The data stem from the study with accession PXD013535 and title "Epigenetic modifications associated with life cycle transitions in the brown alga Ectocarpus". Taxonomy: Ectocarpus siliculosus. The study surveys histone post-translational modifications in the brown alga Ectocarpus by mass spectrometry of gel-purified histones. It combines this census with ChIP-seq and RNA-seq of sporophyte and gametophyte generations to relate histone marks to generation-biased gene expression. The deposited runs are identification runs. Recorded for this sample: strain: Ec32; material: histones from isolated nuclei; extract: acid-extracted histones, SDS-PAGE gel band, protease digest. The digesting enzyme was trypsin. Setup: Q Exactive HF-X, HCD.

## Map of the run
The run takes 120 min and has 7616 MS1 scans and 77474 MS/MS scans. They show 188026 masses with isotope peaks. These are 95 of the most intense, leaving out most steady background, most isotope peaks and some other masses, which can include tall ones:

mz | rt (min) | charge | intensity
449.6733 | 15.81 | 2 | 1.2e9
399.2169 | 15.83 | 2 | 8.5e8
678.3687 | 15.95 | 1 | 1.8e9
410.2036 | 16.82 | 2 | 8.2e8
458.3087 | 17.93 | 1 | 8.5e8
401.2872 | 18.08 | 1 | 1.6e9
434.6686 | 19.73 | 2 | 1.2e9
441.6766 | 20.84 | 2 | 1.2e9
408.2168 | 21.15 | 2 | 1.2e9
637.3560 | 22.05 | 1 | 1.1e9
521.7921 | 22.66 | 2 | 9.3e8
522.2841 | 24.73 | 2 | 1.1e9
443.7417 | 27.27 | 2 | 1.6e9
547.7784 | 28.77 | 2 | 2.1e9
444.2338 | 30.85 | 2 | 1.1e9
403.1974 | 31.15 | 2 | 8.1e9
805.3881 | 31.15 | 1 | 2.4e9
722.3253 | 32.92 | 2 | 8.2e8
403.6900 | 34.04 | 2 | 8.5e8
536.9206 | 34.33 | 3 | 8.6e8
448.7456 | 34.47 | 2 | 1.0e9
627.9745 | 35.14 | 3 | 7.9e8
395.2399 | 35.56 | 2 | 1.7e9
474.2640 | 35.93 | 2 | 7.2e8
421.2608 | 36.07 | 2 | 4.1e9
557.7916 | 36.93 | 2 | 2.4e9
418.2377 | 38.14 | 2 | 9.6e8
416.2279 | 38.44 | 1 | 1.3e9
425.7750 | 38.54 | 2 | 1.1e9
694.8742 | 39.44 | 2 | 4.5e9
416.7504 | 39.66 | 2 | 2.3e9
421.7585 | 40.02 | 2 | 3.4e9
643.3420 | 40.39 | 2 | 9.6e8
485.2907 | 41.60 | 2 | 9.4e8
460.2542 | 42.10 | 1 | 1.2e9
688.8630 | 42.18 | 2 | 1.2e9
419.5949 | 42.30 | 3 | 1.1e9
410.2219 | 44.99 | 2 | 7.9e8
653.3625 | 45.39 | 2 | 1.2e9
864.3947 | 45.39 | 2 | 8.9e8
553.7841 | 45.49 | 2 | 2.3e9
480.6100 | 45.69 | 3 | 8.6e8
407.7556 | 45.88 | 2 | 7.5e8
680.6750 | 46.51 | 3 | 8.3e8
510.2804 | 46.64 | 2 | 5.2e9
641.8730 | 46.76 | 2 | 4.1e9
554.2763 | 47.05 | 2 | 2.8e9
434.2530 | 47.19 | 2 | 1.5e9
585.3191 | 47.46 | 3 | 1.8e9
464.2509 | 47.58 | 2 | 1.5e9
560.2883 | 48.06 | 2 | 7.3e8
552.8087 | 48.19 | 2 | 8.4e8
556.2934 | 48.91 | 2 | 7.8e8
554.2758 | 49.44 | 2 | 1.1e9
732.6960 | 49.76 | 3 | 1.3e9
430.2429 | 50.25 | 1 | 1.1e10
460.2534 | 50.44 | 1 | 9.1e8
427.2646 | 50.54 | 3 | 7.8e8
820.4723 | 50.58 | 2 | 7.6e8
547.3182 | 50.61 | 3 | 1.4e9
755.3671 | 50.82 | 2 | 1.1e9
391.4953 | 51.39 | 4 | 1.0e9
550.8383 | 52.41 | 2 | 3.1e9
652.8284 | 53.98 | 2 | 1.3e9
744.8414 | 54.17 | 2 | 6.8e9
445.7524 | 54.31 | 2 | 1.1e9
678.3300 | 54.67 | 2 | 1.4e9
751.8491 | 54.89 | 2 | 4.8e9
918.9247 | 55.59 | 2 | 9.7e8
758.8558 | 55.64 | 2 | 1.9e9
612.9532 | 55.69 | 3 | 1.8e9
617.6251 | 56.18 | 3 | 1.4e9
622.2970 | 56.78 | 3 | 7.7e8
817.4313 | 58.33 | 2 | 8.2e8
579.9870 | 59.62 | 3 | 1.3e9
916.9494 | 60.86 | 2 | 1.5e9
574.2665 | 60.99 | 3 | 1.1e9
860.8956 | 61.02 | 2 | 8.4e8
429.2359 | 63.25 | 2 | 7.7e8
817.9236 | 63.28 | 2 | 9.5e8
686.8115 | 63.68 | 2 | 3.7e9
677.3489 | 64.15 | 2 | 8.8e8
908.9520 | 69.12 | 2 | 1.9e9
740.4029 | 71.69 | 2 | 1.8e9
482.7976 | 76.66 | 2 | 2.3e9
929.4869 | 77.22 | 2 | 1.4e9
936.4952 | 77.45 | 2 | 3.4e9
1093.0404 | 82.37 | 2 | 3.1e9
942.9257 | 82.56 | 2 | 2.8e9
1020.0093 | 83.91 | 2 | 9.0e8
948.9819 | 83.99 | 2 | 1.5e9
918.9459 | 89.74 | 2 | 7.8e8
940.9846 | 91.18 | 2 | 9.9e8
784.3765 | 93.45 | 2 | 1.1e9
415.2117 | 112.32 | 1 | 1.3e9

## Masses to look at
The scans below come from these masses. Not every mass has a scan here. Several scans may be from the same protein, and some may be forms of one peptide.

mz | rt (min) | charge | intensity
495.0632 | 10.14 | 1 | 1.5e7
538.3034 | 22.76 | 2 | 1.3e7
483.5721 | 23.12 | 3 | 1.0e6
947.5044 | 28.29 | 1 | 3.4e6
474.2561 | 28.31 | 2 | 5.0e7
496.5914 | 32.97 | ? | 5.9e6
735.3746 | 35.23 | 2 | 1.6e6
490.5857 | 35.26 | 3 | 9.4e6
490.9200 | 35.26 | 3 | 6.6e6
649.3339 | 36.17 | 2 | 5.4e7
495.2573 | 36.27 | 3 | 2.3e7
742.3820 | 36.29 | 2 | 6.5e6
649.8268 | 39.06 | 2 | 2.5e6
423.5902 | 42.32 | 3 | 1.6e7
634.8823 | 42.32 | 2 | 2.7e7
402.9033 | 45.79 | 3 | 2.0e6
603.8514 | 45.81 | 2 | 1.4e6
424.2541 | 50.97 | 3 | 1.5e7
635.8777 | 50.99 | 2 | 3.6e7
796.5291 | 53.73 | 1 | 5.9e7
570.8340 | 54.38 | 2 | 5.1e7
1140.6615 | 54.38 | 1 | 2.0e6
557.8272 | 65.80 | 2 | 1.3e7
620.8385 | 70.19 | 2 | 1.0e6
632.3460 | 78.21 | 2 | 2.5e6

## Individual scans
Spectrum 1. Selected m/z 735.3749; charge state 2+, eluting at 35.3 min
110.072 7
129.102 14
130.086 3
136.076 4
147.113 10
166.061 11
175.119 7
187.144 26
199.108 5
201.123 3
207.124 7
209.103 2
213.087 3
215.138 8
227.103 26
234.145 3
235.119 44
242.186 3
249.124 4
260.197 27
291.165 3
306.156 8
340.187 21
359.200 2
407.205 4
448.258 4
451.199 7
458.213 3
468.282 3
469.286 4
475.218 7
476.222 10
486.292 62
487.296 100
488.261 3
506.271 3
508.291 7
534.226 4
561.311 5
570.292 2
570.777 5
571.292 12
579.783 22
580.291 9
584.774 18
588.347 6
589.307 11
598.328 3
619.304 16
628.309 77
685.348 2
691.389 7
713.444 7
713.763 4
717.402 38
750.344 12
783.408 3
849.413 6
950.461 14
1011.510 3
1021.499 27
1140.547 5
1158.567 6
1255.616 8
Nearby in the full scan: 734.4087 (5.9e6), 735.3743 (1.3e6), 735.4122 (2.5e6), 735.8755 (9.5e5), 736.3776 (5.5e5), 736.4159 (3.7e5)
Sequence: TIPHATVGIEC[Carbamidomethyl]GSK
Estimated probability: 99%
Source protein: Small ribosomal subunit protein uS5c (rps5, D1J736)
Identified fragments: 110.072 is imm H, 129.102 is y1-H2O+, 130.086 is y1-NH3+, 147.113 is y1+, 187.144 is a2+, 215.138 is b2+, 234.145 is y2+, 291.165 is y3+, 306.156 is int PHA, 407.205 is int PHAT, 451.199 is y4+, 506.271 is int PHATV, 570.777 is y11-H2O++, 579.783 is y11++, 619.304 is y12-H2O++, 628.309 is y12++, 750.344 is y7+, 849.413 is y8+, 950.461 is y9+, 1021.499 is y10+, 1140.547 is y11-H2O+, 1158.567 is y11+, 1255.616 is y12+

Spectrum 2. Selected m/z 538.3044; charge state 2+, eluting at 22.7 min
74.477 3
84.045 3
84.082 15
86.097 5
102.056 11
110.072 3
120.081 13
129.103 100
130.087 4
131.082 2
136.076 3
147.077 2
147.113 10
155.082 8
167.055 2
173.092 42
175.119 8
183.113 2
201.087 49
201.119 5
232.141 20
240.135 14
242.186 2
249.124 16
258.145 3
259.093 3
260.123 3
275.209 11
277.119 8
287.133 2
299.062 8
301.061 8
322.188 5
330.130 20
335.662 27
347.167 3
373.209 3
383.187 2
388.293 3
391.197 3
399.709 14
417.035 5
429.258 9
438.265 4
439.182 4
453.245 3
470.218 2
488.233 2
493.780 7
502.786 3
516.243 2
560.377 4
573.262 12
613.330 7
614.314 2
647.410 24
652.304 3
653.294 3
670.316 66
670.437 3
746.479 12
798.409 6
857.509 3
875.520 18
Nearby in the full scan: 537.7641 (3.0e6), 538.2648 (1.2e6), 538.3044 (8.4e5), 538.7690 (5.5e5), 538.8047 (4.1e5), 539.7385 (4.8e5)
Sequence: AEEVSTAIKK
Estimated probability: 99%
Source protein: Small ribosomal subunit protein uS5c (rps5, D1J736)
Identified fragments: 84.045 is imm E-H2O, 84.082 is imm K-NH3, 86.097 is imm L/I, 102.056 is imm E, 129.103 is y1-H2O+, 130.087 is y1-NH3+, 147.113 is y1+, 173.092 is a2+, 201.087 is b2+, 242.186 is int IK, 259.093 is int EE, 260.123 is int STA, 275.209 is y2+, 330.130 is b3+, 373.209 is int STAI, 388.293 is y3+, 429.258 is y8-H2O++, 438.265 is y8++, 493.780 is y9-H2O++, 502.786 is y9++, 560.377 is y5+, 647.410 is y6+, 746.479 is y7+, 857.509 is y8-H2O+, 875.520 is y8+
Probable second peptide in the scan: FEKPPEDGR, charge 2, m/z 537.76; its peaks: 175.119 is y1+, 232.141 is y2+, 277.119 is b2+, 347.167 is y3+, 573.262 is y5+, 670.316 is y6+, 798.409 is y7+

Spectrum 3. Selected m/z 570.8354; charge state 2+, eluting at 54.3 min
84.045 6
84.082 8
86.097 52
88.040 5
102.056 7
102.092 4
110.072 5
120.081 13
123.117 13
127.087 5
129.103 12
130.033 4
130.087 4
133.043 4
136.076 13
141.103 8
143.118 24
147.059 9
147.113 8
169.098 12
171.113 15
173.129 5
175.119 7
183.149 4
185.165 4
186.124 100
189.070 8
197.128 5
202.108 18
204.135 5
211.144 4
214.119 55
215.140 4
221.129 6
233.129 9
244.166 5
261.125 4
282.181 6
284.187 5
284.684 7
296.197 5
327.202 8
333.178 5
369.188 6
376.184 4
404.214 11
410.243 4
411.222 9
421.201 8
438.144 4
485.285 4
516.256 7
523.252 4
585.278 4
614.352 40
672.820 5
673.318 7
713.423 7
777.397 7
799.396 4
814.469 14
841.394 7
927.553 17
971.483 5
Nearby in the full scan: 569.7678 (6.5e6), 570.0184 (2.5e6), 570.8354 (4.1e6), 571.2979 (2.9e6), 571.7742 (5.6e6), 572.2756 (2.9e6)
Sequence: NVITVPIAEGK
Estimated probability: 99%
Source protein: Small ribosomal subunit protein uS5c (rps5, D1J736)
Identified fragments: 84.045 is imm E-H2O, 84.082 is imm K-NH3, 86.097 is imm L/I, 102.056 is imm E, 129.103 is y1-H2O+, 130.087 is y1-NH3+, 147.113 is y1+, 183.149 is int PI-CO, 186.124 is a2+, 197.128 is int VP, 204.135 is y2+, 211.144 is int PI, 214.119 is b2+, 215.140 is int IT, 282.181 is int PIA, 327.202 is b3+, 333.178 is y3+, 404.214 is y4+, 410.243 is b4-H2O+, 411.222 is b4-NH3+, 614.352 is y6+, 713.423 is y7+, 814.469 is y8+, 927.553 is y9+
Probable second peptide in the scan: AVATYLFNDK, charge 2, m/z 571.30; its peaks: 171.113 is b2+, 376.184 is y3+, 523.252 is y4+, 799.396 is y6+, 971.483 is y8+

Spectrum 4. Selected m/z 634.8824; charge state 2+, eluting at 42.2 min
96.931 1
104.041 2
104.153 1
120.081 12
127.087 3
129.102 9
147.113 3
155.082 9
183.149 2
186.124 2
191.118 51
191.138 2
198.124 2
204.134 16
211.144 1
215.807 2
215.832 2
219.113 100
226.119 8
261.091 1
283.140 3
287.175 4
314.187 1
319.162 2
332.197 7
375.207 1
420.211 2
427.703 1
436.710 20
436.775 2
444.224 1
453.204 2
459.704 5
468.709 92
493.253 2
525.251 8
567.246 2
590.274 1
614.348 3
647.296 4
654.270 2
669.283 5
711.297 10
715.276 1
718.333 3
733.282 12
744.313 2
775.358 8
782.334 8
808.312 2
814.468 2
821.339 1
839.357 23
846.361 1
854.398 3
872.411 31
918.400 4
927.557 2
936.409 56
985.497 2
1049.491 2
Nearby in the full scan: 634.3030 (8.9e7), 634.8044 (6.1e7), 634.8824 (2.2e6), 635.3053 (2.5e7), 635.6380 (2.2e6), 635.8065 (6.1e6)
Compared with scan 3, the neutral mass is about 128.09 Da heavier. Shared peaks include scan 3's y1+, y2+, y6+, y8+ and y9+.
Sequence: KNVITVPIAEGK
Estimated probability: 90%
Source protein: Small ribosomal subunit protein uS5c (rps5, D1J736)
Identified fragments: 129.102 is y1-H2O+, 147.113 is y1+, 186.124 is y2-H2O+, 204.134 is y2+, 226.119 is b2-NH3+, 614.348 is y6+, 814.468 is y8+, 927.557 is y9+

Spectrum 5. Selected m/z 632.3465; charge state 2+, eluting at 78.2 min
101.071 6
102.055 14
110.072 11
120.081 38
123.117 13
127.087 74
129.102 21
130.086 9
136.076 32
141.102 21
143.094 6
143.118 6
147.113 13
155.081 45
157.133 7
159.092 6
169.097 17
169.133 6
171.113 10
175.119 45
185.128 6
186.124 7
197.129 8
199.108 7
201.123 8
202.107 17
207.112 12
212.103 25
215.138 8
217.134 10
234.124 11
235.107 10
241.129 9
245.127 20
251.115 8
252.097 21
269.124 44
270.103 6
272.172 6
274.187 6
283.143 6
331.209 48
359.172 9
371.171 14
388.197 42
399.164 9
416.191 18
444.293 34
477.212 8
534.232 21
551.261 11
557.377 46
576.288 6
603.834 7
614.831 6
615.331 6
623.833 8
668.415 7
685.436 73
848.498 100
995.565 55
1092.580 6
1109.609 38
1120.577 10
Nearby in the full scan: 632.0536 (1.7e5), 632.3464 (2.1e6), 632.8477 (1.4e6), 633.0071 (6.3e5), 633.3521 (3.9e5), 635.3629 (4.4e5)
Sequence: GPNFYQLLGVR
Estimated probability: 99%
Source protein: Heat shock protein 40 like protein/ DnaJ domain containing protein (Esi_0048_0107, D7G2Q7)
Identified fragments: 101.071 is imm Q, 120.081 is imm F, 127.087 is a2+, 136.076 is imm Y, 143.118 is int LG-CO, 155.081 is b2+, 171.113 is int LG, 175.119 is y1+, 212.103 is int PN, 241.129 is a3+, 251.115 is b3-H2O+, 252.097 is b3-NH3+, 269.124 is b3+, 274.187 is y2+, 331.209 is y3+, 359.172 is int PNF, 388.197 is a4+, 399.164 is b4-NH3+, 416.191 is b4+, 444.293 is y4+, 557.377 is y5+, 603.834 is y10++, 623.833 is p-NH3++, 668.415 is y6-NH3+, 685.436 is y6+, 848.498 is y7+, 995.565 is y8+, 1092.580 is y9-NH3+, 1109.609 is y9+

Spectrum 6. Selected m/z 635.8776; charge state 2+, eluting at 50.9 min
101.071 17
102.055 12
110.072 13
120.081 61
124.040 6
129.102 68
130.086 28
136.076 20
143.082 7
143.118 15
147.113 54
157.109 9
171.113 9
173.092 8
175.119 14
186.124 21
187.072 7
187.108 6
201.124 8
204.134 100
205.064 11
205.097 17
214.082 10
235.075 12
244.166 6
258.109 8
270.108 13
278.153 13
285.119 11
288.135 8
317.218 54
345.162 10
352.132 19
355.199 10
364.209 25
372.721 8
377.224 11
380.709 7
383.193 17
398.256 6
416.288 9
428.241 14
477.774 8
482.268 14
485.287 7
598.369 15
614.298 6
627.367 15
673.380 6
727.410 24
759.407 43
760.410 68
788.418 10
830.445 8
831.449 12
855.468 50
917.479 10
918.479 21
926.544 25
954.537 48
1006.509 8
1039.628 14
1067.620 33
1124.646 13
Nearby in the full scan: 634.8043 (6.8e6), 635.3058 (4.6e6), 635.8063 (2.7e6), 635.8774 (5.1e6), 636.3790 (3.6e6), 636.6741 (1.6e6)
Sequence: RQISLEQVLGK
Estimated probability: 99%
Source protein: Small ribosomal subunit protein uS5c (rps5, D1J736)
Identified fragments: 101.071 is imm Q, 102.055 is imm E, 129.102 is y1-H2O+, 130.086 is y1-NH3+, 143.118 is int LG-CO, 147.113 is y1+, 171.113 is int LG, 186.124 is y2-H2O+, 187.108 is y2-NH3+, 201.124 is int IS, 204.134 is y2+, 258.109 is int EQ, 317.218 is y3+, 355.199 is b6-H2O++, 364.209 is b6++, 398.256 is b3+, 416.288 is y4+, 428.241 is b7++, 477.774 is b8++, 485.287 is b4+, 598.369 is b5+, 627.367 is p-NH3++, 673.380 is y6+, 727.410 is b6+, 855.468 is b7+, 926.544 is a8+, 954.537 is b8+, 1039.628 is a9+, 1067.620 is b9+, 1124.646 is b10+
Probable second peptide in the scan: FGM[Oxidation]SAPGDIVMK, charge 2, m/z 634.80; its peaks: 205.097 is b2+, 278.153 is y2+, 352.132 is b3+, 377.224 is y3+, 759.407 is y7+, 830.445 is y8+, 917.479 is y9+

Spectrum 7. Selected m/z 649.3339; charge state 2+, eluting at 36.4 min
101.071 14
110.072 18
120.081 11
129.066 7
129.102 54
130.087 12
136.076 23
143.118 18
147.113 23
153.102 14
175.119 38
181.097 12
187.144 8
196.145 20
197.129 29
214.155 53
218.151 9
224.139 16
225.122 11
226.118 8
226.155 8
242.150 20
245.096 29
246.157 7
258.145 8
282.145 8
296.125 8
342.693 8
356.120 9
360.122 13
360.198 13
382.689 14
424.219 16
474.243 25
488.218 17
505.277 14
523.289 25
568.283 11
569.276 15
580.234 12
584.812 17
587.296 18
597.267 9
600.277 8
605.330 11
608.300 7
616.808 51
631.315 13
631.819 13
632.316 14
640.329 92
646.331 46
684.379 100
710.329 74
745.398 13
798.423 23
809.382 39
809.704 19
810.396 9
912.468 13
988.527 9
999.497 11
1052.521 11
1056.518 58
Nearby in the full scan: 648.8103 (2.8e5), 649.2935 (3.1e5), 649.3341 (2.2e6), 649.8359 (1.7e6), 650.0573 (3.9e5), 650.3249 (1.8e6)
Sequence: QLGSNNPLNNAR
Estimated probability: 99%
Source protein: Small ribosomal subunit protein uS5c (rps5, D1J736)
Identified fragments: 101.071 is a1+, 175.119 is y1+, 214.155 is a2+, 224.139 is b2-H2O+, 225.122 is b2-NH3+, 242.150 is b2+, 246.157 is y2+, 258.145 is int LGS, 282.145 is b3-NH3+, 342.693 is y6++, 360.198 is y3+, 474.243 is y4+, 597.267 is b6-NH3+, 640.329 is p-H2O++, 684.379 is y6+, 798.423 is y7+, 912.468 is y8+, 999.497 is y9+, 1052.521 is b10+, 1056.518 is y10+

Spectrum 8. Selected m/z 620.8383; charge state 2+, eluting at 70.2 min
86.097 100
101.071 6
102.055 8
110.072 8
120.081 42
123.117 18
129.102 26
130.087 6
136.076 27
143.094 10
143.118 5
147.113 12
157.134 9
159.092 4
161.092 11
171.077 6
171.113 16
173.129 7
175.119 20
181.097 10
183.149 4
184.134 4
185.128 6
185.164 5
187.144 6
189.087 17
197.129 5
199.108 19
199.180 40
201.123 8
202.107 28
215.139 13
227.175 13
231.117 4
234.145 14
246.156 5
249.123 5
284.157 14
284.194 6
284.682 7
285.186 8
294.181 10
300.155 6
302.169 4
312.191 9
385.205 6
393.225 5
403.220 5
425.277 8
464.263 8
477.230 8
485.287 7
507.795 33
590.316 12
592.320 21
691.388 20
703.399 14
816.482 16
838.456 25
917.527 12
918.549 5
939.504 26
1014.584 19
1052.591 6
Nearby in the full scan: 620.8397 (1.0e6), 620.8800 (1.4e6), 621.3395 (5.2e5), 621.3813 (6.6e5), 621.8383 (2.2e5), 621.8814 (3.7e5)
Sequence: TSLTFVQAFAR
Estimated probability: 99%
Source protein: Nitrite transporter NAR1 (NAR1:1, D7G4R6)
Identified fragments: 86.097 is imm L/I, 101.071 is imm Q, 120.081 is imm F, 161.092 is a2+, 171.077 is b2-H2O+, 175.119 is y1+, 189.087 is b2+, 246.156 is y2+, 284.157 is b3-H2O+, 302.169 is b3+, 385.205 is b4-H2O+, 393.225 is y3+, 403.220 is b4+, 464.263 is y4+, 592.320 is y5+, 691.388 is y6+, 838.456 is y7+, 939.504 is y8+, 1052.591 is y9+

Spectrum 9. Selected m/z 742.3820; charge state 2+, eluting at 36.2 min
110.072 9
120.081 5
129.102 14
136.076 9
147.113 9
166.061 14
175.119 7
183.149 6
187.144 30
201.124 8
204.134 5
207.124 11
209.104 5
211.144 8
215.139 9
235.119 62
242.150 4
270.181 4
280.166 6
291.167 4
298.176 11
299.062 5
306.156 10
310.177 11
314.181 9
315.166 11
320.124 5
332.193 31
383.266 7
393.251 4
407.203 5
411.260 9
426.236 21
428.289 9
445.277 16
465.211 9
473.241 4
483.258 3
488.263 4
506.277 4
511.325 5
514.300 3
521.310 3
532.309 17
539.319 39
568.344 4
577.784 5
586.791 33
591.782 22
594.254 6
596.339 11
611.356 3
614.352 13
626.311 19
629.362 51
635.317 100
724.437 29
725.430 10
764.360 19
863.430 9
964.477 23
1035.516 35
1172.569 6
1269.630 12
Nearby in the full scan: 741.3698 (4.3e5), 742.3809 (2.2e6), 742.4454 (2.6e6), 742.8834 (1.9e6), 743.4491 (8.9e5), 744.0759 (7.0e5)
Compared with scan 1, this peptide measures about 14.01 Da heavier. Recurring here: scan 1's b2+, y1+ and y3+. Shifted by that mass: scan 1's y4+ to 465.211, y7+ to 764.360, y8+ to 863.430, y9+ to 964.477, y10+ to 1035.516.
Sequence: TIPHATVGIEC[Propionamide]GSK
Estimated probability: 90%
Source protein: Small ribosomal subunit protein uS5c (rps5, D1J736)
Identified fragments: 110.072 is imm H, 129.102 is y1-H2O+, 147.113 is y1+, 187.144 is a2+, 215.139 is b2+, 270.181 is int VGI, 291.167 is y3+, 306.156 is int PHA, 407.203 is int PHAT, 465.211 is y4+, 577.784 is y11-H2O++, 586.791 is y11++, 594.254 is y5+, 626.311 is y12-H2O++, 635.317 is y12++, 764.360 is y7+, 863.430 is y8+, 964.477 is y9+, 1035.516 is y10+, 1172.569 is y11+, 1269.630 is y12+

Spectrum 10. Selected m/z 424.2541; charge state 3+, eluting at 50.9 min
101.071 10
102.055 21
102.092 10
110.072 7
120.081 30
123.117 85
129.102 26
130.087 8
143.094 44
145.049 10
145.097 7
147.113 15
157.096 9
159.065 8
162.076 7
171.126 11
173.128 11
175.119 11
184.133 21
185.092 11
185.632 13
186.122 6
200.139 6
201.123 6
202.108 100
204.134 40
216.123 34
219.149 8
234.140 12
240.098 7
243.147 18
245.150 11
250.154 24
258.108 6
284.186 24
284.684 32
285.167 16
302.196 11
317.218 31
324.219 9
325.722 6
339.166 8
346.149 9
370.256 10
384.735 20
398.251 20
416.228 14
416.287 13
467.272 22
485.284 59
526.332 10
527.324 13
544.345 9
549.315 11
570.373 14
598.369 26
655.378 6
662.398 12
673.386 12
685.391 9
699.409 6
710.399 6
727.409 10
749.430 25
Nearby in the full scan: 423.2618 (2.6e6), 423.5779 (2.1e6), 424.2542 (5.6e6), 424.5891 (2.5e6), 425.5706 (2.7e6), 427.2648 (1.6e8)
The same neutral mass as scan 6, in a different charge state and at about the same time. Recurring here: that scan's b4+, b5+, b6+, y1+, y2+, y3+, y4+ and y6+.
Sequence: RQISLEQVLGK
Estimated probability: 99%
Source protein: Small ribosomal subunit protein uS5c (rps5, D1J736)
Identified fragments: 101.071 is imm Q, 102.055 is imm E, 129.102 is y1-H2O+, 130.087 is y1-NH3+, 147.113 is y1+, 186.122 is y2-H2O+, 204.134 is y2+, 234.140 is b4-H2O++, 243.147 is b4++, 285.167 is b2+, 317.218 is y3+, 370.256 is a3+, 384.735 is y7-H2O++, 398.251 is b3+, 416.287 is y4+, 467.272 is b4-H2O+, 485.284 is b4+, 527.324 is y5-NH3+, 544.345 is y5+, 549.315 is y10-NH3++, 570.373 is a5+, 598.369 is b5+, 655.378 is y6-H2O+, 673.386 is y6+, 727.409 is b6+

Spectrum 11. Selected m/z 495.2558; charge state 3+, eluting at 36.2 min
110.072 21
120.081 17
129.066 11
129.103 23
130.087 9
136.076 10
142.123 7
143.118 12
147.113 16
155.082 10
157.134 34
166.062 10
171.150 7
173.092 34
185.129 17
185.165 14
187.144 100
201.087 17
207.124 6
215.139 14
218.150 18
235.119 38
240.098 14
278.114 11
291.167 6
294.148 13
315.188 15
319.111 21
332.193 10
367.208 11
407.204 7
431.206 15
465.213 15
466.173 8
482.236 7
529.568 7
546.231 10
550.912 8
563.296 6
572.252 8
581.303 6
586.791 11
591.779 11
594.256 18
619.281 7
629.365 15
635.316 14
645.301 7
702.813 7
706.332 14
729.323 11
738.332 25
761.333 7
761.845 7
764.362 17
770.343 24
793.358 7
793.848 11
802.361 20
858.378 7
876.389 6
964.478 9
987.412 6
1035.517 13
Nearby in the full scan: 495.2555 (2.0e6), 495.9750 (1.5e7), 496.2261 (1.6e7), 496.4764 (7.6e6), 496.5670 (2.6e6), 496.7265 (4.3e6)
The same neutral mass as scan 9, at another charge and at about the same time. Shared peaks include that scan's y3+, y4+, y5+, y7+, y9+, y10+, y11++ and y12++.
Sequence: TIPHATVGIEC[Propionamide]GSK
Estimated probability: 90%
Source protein: Small ribosomal subunit protein uS5c (rps5, D1J736)
Identified fragments: 110.072 is imm H, 129.103 is y1-H2O+, 130.087 is y1-NH3+, 147.113 is y1+, 187.144 is a2+, 215.139 is b2+, 291.167 is y3+, 407.204 is int PHAT, 465.213 is y4+, 563.296 is int PHATVG, 586.791 is y11++, 594.256 is y5+, 635.316 is y12++, 764.362 is y7+, 964.478 is y9+, 1035.517 is y10+

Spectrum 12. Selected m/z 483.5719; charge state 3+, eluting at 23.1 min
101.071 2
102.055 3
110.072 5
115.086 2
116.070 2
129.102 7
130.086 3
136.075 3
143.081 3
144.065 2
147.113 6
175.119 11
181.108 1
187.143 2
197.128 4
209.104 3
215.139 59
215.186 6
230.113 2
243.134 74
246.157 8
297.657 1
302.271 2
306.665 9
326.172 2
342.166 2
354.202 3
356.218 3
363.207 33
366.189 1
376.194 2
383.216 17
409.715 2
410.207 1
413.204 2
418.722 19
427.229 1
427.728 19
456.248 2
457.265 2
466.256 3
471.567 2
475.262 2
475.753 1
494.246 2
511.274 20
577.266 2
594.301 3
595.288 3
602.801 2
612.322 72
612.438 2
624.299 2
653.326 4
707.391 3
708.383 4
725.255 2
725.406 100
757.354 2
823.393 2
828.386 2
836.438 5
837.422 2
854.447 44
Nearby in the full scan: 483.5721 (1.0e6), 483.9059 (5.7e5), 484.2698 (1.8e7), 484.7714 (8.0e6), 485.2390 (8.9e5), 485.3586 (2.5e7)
Sequence: [Acetyl]-TTQNKEKDWEK
Estimated probability: 90%
Source protein: Small ribosomal subunit protein uS5c (rps5, D1J736)
Identified fragments: 101.071 is imm Q, 102.055 is imm E, 116.070 is a1+, 129.102 is y1-H2O+, 130.086 is y1-NH3+, 144.065 is b1+, 147.113 is y1+, 427.728 is b7-H2O++, 494.246 is b8++, 577.266 is y4+, 602.801 is y9++, 653.326 is y10++, 854.447 is b7-H2O+
Probable second peptide in the scan: IEITQHAR, charge 2, m/z 484.27; its peaks: 175.119 is y1+, 243.134 is b2+, 246.157 is y2+, 356.218 is b3+, 383.216 is y3+, 457.265 is b4+, 511.274 is y4+, 612.322 is y5+, 725.406 is y6+

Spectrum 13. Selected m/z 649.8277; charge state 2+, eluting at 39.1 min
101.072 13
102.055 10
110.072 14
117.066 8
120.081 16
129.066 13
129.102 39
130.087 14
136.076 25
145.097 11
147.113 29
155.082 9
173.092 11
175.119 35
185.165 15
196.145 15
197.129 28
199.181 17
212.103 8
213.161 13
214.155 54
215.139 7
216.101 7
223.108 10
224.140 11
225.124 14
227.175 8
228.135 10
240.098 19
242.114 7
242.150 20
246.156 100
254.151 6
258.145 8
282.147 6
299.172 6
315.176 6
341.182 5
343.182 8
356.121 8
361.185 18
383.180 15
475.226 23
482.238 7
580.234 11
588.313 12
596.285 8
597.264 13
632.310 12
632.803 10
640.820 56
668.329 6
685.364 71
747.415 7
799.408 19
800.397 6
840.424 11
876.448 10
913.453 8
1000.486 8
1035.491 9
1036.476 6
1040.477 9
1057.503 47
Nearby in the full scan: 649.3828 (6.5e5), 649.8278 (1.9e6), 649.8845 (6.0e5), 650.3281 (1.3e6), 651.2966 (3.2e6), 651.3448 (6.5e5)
Relative to scan 7, this peptide measures about 0.99 Da heavier. The peaks in common include that scan's b2+, y1+ and y2+. Shifted by that mass, divided by the ion's charge: that scan's y3+ to 361.185, y4+ to 475.226, y6+ to 685.364, y6++ to 343.182, y7+ to 799.408.
Sequence: QLGSNNPLNN[Deamidated]AR
Estimated probability: 99%
Source protein: Small ribosomal subunit protein uS5c (rps5, D1J736)
Identified fragments: 101.072 is a1+, 175.119 is y1+, 212.103 is int NP, 214.155 is a2+, 224.140 is b2-H2O+, 225.124 is b2-NH3+, 228.135 is int LN, 242.150 is b2+, 246.156 is y2+, 258.145 is int LGS, 282.147 is b3-NH3+, 299.172 is b3+, 343.182 is y6++, 361.185 is y3+, 475.226 is y4+, 482.238 is b5-H2O+, 588.313 is y5+, 596.285 is b6-H2O+, 597.264 is b6-NH3+, 640.820 is p-H2O++, 685.364 is y6+, 799.408 is y7+, 913.453 is y8+, 1000.486 is y9+, 1035.491 is b10-H2O+, 1036.476 is b10-NH3+, 1040.477 is y10-NH3+, 1057.503 is y10+

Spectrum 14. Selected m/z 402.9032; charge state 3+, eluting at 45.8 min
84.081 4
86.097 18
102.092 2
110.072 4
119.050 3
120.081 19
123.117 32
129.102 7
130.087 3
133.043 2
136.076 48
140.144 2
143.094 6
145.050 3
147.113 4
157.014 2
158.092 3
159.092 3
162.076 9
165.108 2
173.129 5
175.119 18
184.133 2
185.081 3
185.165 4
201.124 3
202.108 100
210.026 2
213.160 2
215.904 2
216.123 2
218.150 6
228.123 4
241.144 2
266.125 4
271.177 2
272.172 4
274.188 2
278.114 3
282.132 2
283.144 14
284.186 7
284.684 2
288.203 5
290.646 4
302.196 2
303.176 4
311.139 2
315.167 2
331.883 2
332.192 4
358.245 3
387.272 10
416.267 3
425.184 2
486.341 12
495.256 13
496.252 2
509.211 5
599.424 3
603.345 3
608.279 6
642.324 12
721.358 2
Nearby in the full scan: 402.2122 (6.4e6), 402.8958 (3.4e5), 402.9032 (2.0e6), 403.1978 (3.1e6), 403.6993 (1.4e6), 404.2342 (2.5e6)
Sequence: AGHQDVLVVLR
Estimated probability: 99%
Source protein: Heat shock protein 40 like protein/ DnaJ domain containing protein (Esi_0048_0107, D7G2Q7)
Identified fragments: 86.097 is imm L/I, 110.072 is imm H, 158.092 is y1-NH3+, 175.119 is y1+, 266.125 is b3+, 271.177 is y2-NH3+, 288.203 is y2+, 387.272 is y3+, 486.341 is y4+, 509.211 is b5+, 599.424 is y5+, 608.279 is b6+, 721.358 is b7+

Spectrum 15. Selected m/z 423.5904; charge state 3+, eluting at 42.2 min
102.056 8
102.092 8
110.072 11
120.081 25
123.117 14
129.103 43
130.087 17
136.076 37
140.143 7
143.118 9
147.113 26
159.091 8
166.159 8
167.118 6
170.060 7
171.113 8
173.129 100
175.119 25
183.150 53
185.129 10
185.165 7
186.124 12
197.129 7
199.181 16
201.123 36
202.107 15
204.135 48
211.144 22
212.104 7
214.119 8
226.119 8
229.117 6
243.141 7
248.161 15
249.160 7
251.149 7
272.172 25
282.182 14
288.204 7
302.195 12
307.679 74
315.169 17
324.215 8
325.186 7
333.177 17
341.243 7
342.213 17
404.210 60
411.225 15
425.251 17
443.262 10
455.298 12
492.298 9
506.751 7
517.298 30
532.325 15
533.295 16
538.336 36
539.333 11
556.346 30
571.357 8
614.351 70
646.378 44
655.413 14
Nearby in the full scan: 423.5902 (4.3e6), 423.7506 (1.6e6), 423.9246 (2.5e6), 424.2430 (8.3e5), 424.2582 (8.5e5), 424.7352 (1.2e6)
Same neutral mass as scan 4, at another charge and at about the same time. Shared peaks include that scan's y1+, y2+ and y6+.
Sequence: KNVITVPIAEGK
Estimated probability: 99%
Source protein: Small ribosomal subunit protein uS5c (rps5, D1J736)
Identified fragments: 102.056 is imm E, 129.103 is y1-H2O+, 130.087 is y1-NH3+, 147.113 is y1+, 186.124 is y2-H2O+, 204.135 is y2+, 226.119 is b2-NH3+, 282.182 is int PIA, 307.679 is y6++, 315.169 is y3-H2O+, 325.186 is b3-NH3+, 333.177 is y3+, 342.213 is b3+, 404.210 is y4+, 411.225 is int PIAE, 455.298 is b4+, 517.298 is y5+, 538.336 is b5-H2O+, 556.346 is b5+, 614.351 is y6+, 655.413 is b6+

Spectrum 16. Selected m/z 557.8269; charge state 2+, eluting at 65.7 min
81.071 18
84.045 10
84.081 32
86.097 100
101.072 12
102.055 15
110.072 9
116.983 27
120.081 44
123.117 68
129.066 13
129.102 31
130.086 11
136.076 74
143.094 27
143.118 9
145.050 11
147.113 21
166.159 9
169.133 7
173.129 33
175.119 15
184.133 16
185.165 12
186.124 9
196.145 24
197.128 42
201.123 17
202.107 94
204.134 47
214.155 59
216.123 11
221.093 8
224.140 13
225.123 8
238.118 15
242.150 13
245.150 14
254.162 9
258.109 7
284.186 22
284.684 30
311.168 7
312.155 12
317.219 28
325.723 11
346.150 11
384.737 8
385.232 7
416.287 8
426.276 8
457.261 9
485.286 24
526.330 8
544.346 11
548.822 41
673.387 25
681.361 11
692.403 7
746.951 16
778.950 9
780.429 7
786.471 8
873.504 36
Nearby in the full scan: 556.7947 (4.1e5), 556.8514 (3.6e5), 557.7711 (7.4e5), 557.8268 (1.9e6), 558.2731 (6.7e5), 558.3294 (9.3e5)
Compared with scan 10, the neutral mass is about 156.10 Da lighter. Recurring here: scan 10's y1+, y2+, y3+, y4+, y5+ and y6+. Moved by the same mass: that scan's b3+ to 242.150 (b2+ here).
Sequence: QISLEQVLGK
Estimated probability: 99%
Source protein: Small ribosomal subunit protein uS5c (rps5, D1J736)
Identified fragments: 84.045 is imm E-H2O, 84.081 is imm K-NH3, 86.097 is imm L/I, 101.072 is a1+, 102.055 is imm E, 129.102 is y1-H2O+, 130.086 is y1-NH3+, 147.113 is y1+, 186.124 is y2-H2O+, 204.134 is y2+, 214.155 is a2+, 224.140 is b2-H2O+, 225.123 is b2-NH3+, 242.150 is b2+, 311.168 is b3-H2O+, 312.155 is b3-NH3+, 317.219 is y3+, 384.737 is y7-H2O++, 416.287 is y4+, 485.286 is y9-NH3++, 544.346 is y5+, 548.822 is p-H2O++, 673.387 is y6+, 681.361 is b6-H2O+, 780.429 is b7-H2O+, 786.471 is y7+, 873.504 is y8+

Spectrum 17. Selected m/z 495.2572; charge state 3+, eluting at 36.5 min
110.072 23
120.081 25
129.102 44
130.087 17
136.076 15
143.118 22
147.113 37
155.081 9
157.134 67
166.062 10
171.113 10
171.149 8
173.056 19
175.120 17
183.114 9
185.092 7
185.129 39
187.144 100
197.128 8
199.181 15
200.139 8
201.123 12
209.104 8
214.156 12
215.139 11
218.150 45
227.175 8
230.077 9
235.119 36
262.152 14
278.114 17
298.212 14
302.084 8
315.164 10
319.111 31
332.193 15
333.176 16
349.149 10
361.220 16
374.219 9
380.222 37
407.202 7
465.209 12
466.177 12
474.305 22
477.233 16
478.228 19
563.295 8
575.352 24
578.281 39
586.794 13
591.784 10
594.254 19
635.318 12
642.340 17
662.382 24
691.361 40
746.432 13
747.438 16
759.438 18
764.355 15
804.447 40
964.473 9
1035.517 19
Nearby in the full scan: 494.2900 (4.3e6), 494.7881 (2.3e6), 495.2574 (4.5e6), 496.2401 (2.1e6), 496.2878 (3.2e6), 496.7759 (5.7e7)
Same neutral mass as scan 9, at another charge and at about the same time. Recurring here: scan 9's y1+, y4+, y5+, y7+, y9+, y10+, y11++ and y12++.
Sequence: TIPHATVGIEC[Propionamide]GSK
Estimated probability: 70%
Source protein: Small ribosomal subunit protein uS5c (rps5, D1J736), if the peptide is right
Identified fragments: 110.072 is imm H, 129.102 is y1-H2O+, 130.087 is y1-NH3+, 147.113 is y1+, 187.144 is a2+, 197.128 is b2-H2O+, 215.139 is b2+, 407.202 is int PHAT, 465.209 is y4+, 563.295 is int PHATVG, 578.281 is y11-NH3++, 586.794 is y11++, 594.254 is y5+, 635.318 is y12++, 764.355 is y7+, 964.473 is y9+, 1035.517 is y10+

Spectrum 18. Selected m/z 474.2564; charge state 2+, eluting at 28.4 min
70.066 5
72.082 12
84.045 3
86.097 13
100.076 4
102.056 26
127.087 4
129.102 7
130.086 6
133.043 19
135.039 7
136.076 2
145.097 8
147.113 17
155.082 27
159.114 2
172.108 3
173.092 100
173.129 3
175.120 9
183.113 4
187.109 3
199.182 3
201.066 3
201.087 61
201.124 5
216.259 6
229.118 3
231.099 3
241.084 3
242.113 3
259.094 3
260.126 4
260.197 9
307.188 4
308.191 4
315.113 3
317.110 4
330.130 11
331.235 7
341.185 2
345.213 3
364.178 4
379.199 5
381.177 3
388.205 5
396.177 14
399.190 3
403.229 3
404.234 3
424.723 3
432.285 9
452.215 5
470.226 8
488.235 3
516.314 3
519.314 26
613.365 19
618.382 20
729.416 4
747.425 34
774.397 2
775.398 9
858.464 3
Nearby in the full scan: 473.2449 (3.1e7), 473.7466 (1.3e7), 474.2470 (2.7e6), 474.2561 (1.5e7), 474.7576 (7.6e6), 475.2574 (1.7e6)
Relative to scan 2, the neutral mass is about 128.10 Da lighter. The peaks in common include scan 2's b2+, b3+ and y1+. Shifted by that mass: that scan's y3+ to 260.197 (y2+ here), y5+ to 432.285 (y4+ here), y6+ to 519.314 (y5+ here), y7+ to 618.382 (y6+ here), y8+ to 747.425 (y7+ here).
Sequence: AEEVSTAIK
Estimated probability: 99%
Source protein: Small ribosomal subunit protein uS5c (rps5, D1J736)
Identified fragments: 72.082 is imm V, 84.045 is imm E-H2O, 86.097 is imm L/I, 102.056 is imm E, 129.102 is y1-H2O+, 130.086 is y1-NH3+, 147.113 is y1+, 159.114 is int VS-CO, 173.092 is a2+, 187.109 is int VS, 201.087 is b2+, 201.124 is int EV-CO, 229.118 is int EV, 231.099 is int EE-CO, 241.084 is int EE-H2O, 242.113 is int STA-H2O, 259.094 is int EE, 260.126 is int STA, 260.197 is y2+, 330.130 is b3+, 331.235 is y3+, 432.285 is y4+, 519.314 is y5+, 618.382 is y6+, 729.416 is y7-H2O+, 747.425 is y7+, 858.464 is y8-H2O+

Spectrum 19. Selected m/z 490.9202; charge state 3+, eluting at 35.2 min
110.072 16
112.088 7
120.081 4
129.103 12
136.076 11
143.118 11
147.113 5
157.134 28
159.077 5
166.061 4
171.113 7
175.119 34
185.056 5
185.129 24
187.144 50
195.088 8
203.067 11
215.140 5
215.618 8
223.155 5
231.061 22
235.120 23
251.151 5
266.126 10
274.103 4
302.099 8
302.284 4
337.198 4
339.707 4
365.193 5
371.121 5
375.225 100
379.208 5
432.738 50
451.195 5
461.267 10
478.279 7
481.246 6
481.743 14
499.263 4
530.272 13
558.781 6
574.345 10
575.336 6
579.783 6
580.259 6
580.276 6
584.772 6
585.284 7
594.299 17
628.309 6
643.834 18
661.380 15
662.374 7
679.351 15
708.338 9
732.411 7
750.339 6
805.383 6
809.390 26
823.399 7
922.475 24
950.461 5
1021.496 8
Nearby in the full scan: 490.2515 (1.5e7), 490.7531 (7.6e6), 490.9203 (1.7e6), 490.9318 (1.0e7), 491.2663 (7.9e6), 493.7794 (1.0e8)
Sequence: TIPHATVGIEC[Carbamidomethyl]GSK via the M+1 peak
Estimated probability: 90%
Source protein: Small ribosomal subunit protein uS5c (rps5, D1J736)
Identified fragments: 110.072 is imm H, 129.103 is y1-H2O+, 147.113 is y1+, 187.144 is a2+, 215.140 is b2+, 451.195 is y4+, 579.783 is y11++, 628.309 is y12++, 750.339 is y7+, 950.461 is y9+, 1021.496 is y10+

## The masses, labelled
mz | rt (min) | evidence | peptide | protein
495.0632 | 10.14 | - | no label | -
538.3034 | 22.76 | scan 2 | AEEVSTAIKK | rps5
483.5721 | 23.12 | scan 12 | [Acetyl]-TTQNKEKDWEK | rps5
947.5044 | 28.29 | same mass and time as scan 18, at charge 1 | AEEVSTAIK | rps5
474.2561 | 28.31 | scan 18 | AEEVSTAIK | rps5
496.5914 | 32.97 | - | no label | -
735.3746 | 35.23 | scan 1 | TIPHATVGIEC[Carbamidomethyl]GSK | rps5
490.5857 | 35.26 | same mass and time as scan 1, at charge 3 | TIPHATVGIEC[Carbamidomethyl]GSK | rps5
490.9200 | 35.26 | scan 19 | TIPHATVGIEC[Carbamidomethyl]GSK via the M+1 peak | rps5
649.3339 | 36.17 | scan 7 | QLGSNNPLNNAR | rps5
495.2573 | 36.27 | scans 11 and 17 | TIPHATVGIEC[Propionamide]GSK | rps5
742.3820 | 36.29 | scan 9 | TIPHATVGIEC[Propionamide]GSK | rps5
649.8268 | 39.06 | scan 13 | QLGSNNPLNN[Deamidated]AR | rps5
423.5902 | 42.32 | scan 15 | KNVITVPIAEGK | rps5
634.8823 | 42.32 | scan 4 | KNVITVPIAEGK | rps5
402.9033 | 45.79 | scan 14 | AGHQDVLVVLR | Heat shock protein 40 like protein/ DnaJ domain containing protein (D7G2Q7)
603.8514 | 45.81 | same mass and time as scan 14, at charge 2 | AGHQDVLVVLR | Heat shock protein 40 like protein/ DnaJ domain containing protein (D7G2Q7)
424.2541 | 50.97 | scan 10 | RQISLEQVLGK | rps5
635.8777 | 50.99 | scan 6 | RQISLEQVLGK | rps5
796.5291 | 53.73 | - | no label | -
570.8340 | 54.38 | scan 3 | NVITVPIAEGK | rps5
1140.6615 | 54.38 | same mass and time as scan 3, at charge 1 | NVITVPIAEGK | rps5
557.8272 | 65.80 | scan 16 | QISLEQVLGK | rps5
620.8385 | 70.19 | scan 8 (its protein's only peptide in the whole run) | TSLTFVQAFAR | NAR1:1 (rests on one peptide)
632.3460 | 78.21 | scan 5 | GPNFYQLLGVR | Heat shock protein 40 like protein/ DnaJ domain containing protein (D7G2Q7)

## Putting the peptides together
- Scans 1, 2, 3, 4, 6, 7, 9, 10, 11, 12, 13, 15, 16, 18 and 19: 9 peptides of Small ribosomal subunit protein uS5c (rps5, D1J736). These scans cover residues 2-12, 52-61, 68-93, 127-138 and 157-167 of its 167 residues. Scan 17 may belong here too.
- Scans 5 and 14: 2 peptides of Heat shock protein 40 like protein/ DnaJ domain containing protein (Esi_0048_0107, D7G2Q7). These scans cover residues 63-73 and 251-261 of its 354 residues.